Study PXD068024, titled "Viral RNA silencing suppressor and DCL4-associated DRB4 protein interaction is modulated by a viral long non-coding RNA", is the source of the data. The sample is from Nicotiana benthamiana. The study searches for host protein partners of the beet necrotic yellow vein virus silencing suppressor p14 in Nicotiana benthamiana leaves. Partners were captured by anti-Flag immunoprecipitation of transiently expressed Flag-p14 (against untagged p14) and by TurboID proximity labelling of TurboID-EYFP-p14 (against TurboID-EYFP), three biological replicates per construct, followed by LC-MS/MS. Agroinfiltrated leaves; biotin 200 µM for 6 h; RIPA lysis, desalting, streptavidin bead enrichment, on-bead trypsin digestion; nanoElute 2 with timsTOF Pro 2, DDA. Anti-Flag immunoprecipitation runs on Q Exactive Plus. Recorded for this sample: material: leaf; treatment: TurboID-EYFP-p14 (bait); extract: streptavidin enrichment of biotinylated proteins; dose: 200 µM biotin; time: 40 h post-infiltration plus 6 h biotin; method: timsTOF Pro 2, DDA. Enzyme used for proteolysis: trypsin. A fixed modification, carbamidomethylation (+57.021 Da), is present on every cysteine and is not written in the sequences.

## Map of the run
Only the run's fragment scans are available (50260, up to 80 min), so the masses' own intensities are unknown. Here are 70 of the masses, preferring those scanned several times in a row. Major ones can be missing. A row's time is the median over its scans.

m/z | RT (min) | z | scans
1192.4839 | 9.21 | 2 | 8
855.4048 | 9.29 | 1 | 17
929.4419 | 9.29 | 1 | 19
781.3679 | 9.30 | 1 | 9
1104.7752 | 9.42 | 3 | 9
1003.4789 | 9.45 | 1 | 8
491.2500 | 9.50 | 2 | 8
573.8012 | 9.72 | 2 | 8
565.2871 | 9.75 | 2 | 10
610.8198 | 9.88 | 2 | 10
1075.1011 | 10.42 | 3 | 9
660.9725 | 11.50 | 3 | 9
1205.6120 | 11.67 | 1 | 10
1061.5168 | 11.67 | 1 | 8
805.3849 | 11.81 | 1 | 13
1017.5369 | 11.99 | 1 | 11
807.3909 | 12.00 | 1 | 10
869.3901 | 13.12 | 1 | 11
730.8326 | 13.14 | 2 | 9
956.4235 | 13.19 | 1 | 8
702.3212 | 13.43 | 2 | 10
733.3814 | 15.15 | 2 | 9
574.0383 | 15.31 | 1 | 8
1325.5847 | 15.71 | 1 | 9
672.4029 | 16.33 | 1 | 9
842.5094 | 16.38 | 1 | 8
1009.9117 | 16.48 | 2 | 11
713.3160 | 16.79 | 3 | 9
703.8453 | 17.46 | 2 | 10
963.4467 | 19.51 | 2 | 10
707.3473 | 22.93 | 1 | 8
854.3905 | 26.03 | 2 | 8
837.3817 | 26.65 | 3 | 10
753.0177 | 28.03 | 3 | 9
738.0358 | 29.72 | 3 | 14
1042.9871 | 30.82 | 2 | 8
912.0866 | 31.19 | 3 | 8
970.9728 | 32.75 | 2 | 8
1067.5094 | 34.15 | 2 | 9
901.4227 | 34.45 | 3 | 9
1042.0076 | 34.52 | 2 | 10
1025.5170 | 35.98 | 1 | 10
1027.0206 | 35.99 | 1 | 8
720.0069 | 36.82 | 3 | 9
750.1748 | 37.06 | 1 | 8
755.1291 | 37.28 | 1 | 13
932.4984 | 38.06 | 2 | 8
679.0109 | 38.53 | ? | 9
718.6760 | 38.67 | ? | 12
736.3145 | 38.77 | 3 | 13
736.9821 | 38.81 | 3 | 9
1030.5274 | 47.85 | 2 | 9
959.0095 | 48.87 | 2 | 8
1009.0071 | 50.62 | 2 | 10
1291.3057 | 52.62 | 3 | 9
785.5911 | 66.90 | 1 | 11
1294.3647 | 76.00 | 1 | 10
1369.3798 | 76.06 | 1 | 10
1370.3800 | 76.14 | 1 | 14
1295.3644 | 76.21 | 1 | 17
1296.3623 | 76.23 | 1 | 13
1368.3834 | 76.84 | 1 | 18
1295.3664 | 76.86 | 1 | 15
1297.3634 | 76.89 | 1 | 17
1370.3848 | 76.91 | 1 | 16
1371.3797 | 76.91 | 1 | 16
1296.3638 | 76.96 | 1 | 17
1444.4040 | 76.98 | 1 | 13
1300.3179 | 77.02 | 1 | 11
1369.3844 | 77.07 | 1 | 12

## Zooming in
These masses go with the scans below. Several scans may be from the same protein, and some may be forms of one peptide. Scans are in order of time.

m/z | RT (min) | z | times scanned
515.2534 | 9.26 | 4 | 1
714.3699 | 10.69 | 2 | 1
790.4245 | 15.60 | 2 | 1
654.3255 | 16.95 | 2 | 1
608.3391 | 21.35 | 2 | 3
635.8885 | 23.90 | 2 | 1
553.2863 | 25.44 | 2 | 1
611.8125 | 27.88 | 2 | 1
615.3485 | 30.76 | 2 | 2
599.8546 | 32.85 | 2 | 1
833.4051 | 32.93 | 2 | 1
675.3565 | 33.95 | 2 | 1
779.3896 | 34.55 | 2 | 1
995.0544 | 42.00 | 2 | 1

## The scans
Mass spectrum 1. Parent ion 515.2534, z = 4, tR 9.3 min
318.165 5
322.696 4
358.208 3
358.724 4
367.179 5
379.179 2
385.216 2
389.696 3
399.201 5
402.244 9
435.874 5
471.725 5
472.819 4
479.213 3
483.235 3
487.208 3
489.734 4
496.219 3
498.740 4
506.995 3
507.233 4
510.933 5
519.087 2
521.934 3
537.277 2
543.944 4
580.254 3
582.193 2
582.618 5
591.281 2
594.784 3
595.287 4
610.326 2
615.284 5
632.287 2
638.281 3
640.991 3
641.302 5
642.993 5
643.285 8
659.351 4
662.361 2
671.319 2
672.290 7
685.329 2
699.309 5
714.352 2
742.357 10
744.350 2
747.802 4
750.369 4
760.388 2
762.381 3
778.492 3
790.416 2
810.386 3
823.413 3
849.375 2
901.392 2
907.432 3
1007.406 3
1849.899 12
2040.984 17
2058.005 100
Peptide call: HATGEFVKDENDANKLNR, 0.99
Protein: Coatomer subunit beta (LOC104230387, A0A1U7WSC0, Nicotiana sylvestris)
Fragment ions: 402.244: y3 | 322.696: y5 2+ | 358.208: y6 2+ | 537.277: y9 2+ | 594.784: y10 2+ | 1849.899: y16 | 640.991: y17 3+ | 367.179: b4 | 496.219: b5 | 643.285: b6 | 742.357: b7 | 672.290: b12 2+ | 385.216: y3-NH3 | 699.309: b13-NH3 2+ | 2058.005: precursor | 595.287: y10 2+ M+1

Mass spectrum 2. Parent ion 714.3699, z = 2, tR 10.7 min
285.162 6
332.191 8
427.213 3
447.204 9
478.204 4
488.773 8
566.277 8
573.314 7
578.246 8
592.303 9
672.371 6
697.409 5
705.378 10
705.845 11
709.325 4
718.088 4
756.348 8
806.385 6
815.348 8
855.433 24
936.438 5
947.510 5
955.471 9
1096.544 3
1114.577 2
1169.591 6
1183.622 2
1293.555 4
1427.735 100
Peptide call: LMTQVVHSEAANK, 0.90
Protein: Protein MITOFERRINLIKE 1, chloroplastic (LOC104220724, A0A1U7VUA4, Nicotiana sylvestris)
Fragment ions: 332.191: y3 | 855.433: y8 | 1183.622: y11 | 592.303: y11 2+ | 573.314: b5 | 672.371: b6 | 1096.544: b10 | 705.378: precursor-H2O 2+ | 705.845: precursor-NH3 2+ | 1427.735: precursor

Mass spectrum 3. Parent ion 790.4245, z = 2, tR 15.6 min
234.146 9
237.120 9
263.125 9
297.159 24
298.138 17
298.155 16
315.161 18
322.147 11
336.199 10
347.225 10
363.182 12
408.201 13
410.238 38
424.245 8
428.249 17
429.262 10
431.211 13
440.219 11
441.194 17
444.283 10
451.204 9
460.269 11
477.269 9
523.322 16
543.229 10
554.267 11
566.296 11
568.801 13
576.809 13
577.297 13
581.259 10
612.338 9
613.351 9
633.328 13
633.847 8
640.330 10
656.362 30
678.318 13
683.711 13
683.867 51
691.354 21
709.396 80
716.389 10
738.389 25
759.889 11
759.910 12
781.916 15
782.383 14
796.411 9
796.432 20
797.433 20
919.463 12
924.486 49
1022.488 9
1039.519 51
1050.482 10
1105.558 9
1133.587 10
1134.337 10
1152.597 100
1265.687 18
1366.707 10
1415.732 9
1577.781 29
Peptide call: none found

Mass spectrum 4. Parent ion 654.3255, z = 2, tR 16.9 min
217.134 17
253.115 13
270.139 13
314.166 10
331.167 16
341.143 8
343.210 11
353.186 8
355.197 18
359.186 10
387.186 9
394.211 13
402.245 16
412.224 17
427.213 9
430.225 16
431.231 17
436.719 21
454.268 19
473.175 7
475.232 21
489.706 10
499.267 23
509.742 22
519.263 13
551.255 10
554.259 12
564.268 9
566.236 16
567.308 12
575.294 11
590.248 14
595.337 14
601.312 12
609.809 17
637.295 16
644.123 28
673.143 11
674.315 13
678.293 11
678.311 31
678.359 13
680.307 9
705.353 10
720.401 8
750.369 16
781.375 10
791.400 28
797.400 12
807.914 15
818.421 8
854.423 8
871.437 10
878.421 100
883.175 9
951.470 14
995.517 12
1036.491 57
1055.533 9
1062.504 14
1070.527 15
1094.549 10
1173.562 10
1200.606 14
Peptide call: ASISASIDDVSSR, 0.90
Protein: Conserved oligomeric Golgi complex subunit 1 (LOC104234247, A0A1U7XGN0, Nicotiana sylvestris)
Fragment ions: 678.311: y6 | 791.400: y7 | 878.421: y8 | 475.232: y9 2+ | 1036.491: y10 | 575.294: y11 2+ | 359.186: b4 | 430.225: b5 | 331.167: y3-H2O | 431.231: y4-NH3 | 387.186: y7-H2O 2+ | 509.742: y10-H2O 2+ | 609.809: y12-H2O 2+ | 412.224: b5-H2O

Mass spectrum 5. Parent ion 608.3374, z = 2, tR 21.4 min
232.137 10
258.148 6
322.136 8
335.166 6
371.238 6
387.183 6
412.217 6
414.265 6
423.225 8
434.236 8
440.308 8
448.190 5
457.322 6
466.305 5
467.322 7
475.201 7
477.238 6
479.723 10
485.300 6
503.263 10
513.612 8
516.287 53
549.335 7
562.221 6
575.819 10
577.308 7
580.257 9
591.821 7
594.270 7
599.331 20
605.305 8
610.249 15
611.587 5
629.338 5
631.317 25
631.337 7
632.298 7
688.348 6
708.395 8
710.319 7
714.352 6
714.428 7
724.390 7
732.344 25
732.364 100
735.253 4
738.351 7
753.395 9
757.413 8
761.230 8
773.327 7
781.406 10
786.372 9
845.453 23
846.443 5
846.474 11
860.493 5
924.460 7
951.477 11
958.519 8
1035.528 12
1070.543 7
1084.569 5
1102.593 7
Peptide call: LGSILTDGQVGR, 0.99
Protein: Conserved oligomeric Golgi complex subunit 1 (LOC104234247, A0A1U7XGN0, Nicotiana sylvestris)
Fragment ions: 232.137: y2 | 516.287: y5 | 631.317: y6 | 732.364: y7 | 845.453: y8 | 423.225: y8 2+ | 958.519: y9 | 1102.593: y11 | 258.148: b3 | 757.413: b8 | 714.352: y7-H2O | 1084.569: y11-H2O | 466.305: b5-H2O | 599.331: precursor-H2O 2+

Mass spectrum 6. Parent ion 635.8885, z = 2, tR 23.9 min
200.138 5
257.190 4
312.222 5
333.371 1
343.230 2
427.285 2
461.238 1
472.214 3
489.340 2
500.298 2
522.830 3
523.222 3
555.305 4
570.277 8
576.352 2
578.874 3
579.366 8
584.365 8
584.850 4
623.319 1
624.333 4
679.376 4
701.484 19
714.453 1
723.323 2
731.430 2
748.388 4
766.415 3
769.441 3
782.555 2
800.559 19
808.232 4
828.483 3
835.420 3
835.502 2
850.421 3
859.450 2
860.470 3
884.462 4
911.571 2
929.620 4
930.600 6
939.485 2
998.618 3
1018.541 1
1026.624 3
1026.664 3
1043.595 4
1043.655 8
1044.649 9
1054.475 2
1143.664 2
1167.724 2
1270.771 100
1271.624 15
Peptide call: NINEVVLTLKK, 0.99
Protein: Coatomer subunit beta (LOC104230387, A0A1U7WSC0, Nicotiana sylvestris)
Fragment ions: 489.340: y4 | 701.484: y6 | 800.559: y7 | 929.620: y8 | 1043.655: y9 | 578.874: y10 2+ | 570.277: b5 | 782.555: y7-H2O | 1026.624: y9-NH3 | 200.138: a2 | 1270.771: precursor | 1044.649: y9 M+1

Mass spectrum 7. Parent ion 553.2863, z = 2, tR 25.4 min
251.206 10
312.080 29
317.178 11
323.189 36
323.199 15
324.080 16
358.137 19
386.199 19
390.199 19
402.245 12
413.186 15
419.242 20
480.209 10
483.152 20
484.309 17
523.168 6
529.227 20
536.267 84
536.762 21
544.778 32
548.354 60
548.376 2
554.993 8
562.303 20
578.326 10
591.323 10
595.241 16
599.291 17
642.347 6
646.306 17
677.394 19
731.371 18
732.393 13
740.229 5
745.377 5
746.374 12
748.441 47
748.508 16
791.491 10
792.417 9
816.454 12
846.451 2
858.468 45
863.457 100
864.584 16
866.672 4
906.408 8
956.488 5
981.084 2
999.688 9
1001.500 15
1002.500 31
Peptide call: NQDAELLFR, 0.75
Protein: Conserved oligomeric Golgi complex subunit 1 (LOC104234247, A0A1U7XGN0, Nicotiana sylvestris), if the peptide is right
Fragment ions: 548.354: y4 | 677.394: y5 | 748.441: y6 | 863.457: y7 | 358.137: b3 | 846.451: y7-NH3 | 544.778: precursor-NH3 2+

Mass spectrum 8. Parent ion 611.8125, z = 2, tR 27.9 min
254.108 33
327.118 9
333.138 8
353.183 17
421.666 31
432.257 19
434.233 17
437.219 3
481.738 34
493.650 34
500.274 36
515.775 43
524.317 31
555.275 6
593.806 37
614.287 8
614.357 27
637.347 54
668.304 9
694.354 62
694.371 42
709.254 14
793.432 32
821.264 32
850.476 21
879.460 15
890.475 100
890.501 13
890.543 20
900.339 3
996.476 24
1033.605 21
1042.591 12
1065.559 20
Peptide call: ASSSPVGWYIR, 0.90
Protein: Uncharacterized protein LOC104232733 isoform X1 (LOC104232733, A0A1U7X0D2, Nicotiana sylvestris)
Fragment ions: 637.347: y4 | 694.371: y5 | 793.432: y6 | 890.501: y7 | 333.138: b4 | 434.233: y3-NH3

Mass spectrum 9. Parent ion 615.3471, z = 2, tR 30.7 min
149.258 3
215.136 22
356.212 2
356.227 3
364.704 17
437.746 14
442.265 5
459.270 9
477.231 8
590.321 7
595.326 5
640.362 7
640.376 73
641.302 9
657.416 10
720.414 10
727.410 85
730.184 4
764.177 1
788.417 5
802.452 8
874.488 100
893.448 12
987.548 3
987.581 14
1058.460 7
Peptide call: ELIFSPTPAVR, 0.99
Protein: Polyol transporter 5-like (LOC104246456, A0A1U7YBR7, Nicotiana sylvestris)
Fragment ions: 640.376: y6 | 727.410: y7 | 874.488: y8 | 437.746: y8 2+ | 987.548: y9 | 356.212: b3 | 590.321: b5 | 788.417: b7 | 215.136: a2

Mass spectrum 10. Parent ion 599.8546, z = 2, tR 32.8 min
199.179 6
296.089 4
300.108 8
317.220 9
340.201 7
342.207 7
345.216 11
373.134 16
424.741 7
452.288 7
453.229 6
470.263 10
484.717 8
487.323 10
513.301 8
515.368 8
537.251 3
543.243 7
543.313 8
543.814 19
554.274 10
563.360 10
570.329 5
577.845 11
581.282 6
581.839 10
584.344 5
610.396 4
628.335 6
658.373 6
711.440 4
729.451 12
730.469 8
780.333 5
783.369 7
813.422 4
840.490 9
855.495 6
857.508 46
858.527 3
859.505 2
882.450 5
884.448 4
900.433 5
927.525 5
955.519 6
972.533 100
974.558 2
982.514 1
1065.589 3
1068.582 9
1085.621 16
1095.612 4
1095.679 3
Peptide call: LLDQELGLGIK, 0.99
Protein: Conserved oligomeric Golgi complex subunit 1 (LOC104234247, A0A1U7XGN0, Nicotiana sylvestris)
Fragment ions: 317.220: y3 | 487.323: y5 | 729.451: y7 | 857.508: y8 | 972.533: y9 | 1085.621: y10 | 543.313: y10 2+ | 342.207: b3 | 470.263: b4 | 711.440: y7-H2O | 840.490: y8-NH3 | 955.519: y9-NH3 | 1068.582: y10-NH3 | 453.229: b4-NH3 | 199.179: a2 | 373.134: int. DQE

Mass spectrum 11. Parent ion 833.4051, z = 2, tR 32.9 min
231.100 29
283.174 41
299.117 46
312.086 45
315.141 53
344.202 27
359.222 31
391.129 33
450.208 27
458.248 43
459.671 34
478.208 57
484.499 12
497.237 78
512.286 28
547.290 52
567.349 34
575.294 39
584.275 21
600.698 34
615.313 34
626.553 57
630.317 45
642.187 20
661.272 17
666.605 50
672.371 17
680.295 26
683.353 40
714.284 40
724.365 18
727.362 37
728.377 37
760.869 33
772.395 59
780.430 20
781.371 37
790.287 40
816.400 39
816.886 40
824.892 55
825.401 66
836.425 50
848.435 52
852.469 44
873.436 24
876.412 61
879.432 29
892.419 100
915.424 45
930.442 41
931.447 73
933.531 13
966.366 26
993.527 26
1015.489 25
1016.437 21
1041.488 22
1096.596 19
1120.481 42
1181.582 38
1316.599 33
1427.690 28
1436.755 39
Peptide call: none found

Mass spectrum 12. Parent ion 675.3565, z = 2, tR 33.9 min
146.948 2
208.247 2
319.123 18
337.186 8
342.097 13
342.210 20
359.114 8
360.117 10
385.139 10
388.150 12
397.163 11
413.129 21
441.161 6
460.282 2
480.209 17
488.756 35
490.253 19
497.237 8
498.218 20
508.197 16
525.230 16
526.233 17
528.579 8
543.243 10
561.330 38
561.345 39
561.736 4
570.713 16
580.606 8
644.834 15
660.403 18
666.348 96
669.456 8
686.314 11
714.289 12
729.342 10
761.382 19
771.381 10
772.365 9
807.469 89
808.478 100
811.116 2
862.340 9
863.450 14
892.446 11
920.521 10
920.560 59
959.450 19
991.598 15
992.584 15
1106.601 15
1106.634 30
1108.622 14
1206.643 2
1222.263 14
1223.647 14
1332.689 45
Peptide call: QDDALFVTTALR, 0.99
Protein: Conserved oligomeric Golgi complex subunit 1 (LOC104234247, A0A1U7XGN0, Nicotiana sylvestris)
Fragment ions: 460.282: y4 | 561.330: y5 | 660.403: y6 | 807.469: y7 | 920.560: y8 | 991.598: y9 | 1106.634: y10 | 359.114: b3 | 543.243: b5 | 342.210: y3-NH3 | 342.097: b3-NH3 | 413.129: b4-NH3 | 525.230: b5-H2O | 771.381: b7-H2O | 772.365: b7-NH3 | 666.348: precursor-H2O 2+

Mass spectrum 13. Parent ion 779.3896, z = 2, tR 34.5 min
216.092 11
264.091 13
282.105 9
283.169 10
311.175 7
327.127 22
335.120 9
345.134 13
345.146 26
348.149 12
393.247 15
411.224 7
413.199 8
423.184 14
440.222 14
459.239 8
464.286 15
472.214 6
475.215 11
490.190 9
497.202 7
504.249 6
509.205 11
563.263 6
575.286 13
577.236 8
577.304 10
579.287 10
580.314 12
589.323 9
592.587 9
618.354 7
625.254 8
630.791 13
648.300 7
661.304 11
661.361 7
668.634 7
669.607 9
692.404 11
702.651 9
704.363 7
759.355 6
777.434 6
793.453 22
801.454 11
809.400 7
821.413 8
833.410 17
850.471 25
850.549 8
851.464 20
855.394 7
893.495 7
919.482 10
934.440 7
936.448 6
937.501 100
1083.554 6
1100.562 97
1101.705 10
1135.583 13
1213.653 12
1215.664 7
Peptide call: GASEIYSGTIDAFVK, 0.99
Protein: Protein MITOFERRINLIKE 1, chloroplastic (LOC104220724, A0A1U7VUA4, Nicotiana sylvestris)
Fragment ions: 393.247: y3 | 464.286: y4 | 692.404: y6 | 793.453: y7 | 850.471: y8 | 937.501: y9 | 1100.562: y10 | 1213.653: y11 | 345.146: b4 | 919.482: y9-H2O | 1083.554: y10-NH3 | 327.127: b4-H2O | 440.222: b5-H2O

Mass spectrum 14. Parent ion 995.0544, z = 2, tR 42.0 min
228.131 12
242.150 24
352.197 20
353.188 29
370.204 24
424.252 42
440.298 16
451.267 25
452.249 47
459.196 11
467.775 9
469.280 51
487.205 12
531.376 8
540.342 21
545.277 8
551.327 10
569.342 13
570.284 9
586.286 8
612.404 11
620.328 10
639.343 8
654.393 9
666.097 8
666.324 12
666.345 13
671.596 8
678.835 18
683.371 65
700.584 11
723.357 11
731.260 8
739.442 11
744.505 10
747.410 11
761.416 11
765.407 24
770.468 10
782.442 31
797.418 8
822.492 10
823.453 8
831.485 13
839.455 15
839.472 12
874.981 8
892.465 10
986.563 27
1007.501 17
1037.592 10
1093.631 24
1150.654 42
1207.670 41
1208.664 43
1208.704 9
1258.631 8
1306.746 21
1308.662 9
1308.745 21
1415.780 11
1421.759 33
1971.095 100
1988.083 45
Peptide call: QLQVVDVGGGTGFTTLGIVK, 0.90
Protein: 2-methyl-6-phytyl-1,4-hydroquinone methyltransferase, chloroplastic-like (LOC104210164, A0A1U7UX01, Nicotiana sylvestris)
Fragment ions: 1093.631: y11 | 1150.654: y12 | 1207.670: y13 | 1306.746: y14 | 1421.759: y15 | 242.150: b2 | 370.204: b3 | 469.280: b4 | 683.371: b6 | 782.442: b7 | 839.455: b8 | 1258.631: b13 | 612.404: y6-H2O | 352.197: b3-H2O | 353.188: b3-NH3 | 451.267: b4-H2O | 452.249: b4-NH3 | 551.327: b5-NH3 | 666.345: b6-NH3 | 765.407: b7-NH3 | 1208.664: y13 M+1

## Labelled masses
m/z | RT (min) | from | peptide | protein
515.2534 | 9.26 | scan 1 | HATGEFVKDENDANKLNR | Coatomer subunit beta (A0A1U7WSC0)
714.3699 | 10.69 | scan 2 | LMTQVVHSEAANK | Protein MITOFERRINLIKE 1, chloroplastic (A0A1U7VUA4)
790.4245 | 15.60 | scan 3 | unlabelled | -
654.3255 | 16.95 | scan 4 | ASISASIDDVSSR | Conserved oligomeric Golgi complex subunit 1 (A0A1U7XGN0)
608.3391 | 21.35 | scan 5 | LGSILTDGQVGR | Conserved oligomeric Golgi complex subunit 1 (A0A1U7XGN0)
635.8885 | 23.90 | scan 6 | NINEVVLTLKK | Coatomer subunit beta (A0A1U7WSC0)
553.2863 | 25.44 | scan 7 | NQDAELLFR (uncertain) | Conserved oligomeric Golgi complex subunit 1 (A0A1U7XGN0), if the peptide is right
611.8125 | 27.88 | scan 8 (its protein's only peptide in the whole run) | ASSSPVGWYIR | Uncharacterized protein LOC104232733 isoform X1 (A0A1U7X0D2) (rests on one peptide)
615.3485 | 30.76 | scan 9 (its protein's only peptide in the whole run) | ELIFSPTPAVR | Polyol transporter 5-like (A0A1U7YBR7) (rests on one peptide)
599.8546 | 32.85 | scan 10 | LLDQELGLGIK | Conserved oligomeric Golgi complex subunit 1 (A0A1U7XGN0)
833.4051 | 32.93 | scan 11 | unlabelled | -
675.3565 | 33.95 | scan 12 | QDDALFVTTALR | Conserved oligomeric Golgi complex subunit 1 (A0A1U7XGN0)
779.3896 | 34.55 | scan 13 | GASEIYSGTIDAFVK | Protein MITOFERRINLIKE 1, chloroplastic (A0A1U7VUA4)
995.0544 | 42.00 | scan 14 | QLQVVDVGGGTGFTTLGIVK | 2-methyl-6-phytyl-1,4-hydroquinone methyltransferase, chloroplastic-like (A0A1U7UX01)

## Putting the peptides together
- Scans 1 and 6: 2 peptides of Coatomer subunit beta (LOC104230387, A0A1U7WSC0, Nicotiana sylvestris). These scans cover residues 348-358 and 700-717 of its 949 residues.
- Scans 2 and 13: 2 peptides of Protein MITOFERRINLIKE 1, chloroplastic (LOC104220724, A0A1U7VUA4, Nicotiana sylvestris). These scans cover residues 134-148 and 316-328 of its 404 residues.
- Scans 4, 5, 10 and 12: 4 peptides of Conserved oligomeric Golgi complex subunit 1 (LOC104234247, A0A1U7XGN0, Nicotiana sylvestris). These scans cover residues 204-214, 731-742, 973-985 and 1032-1043 of its 1065 residues. Scan 7 may belong here too.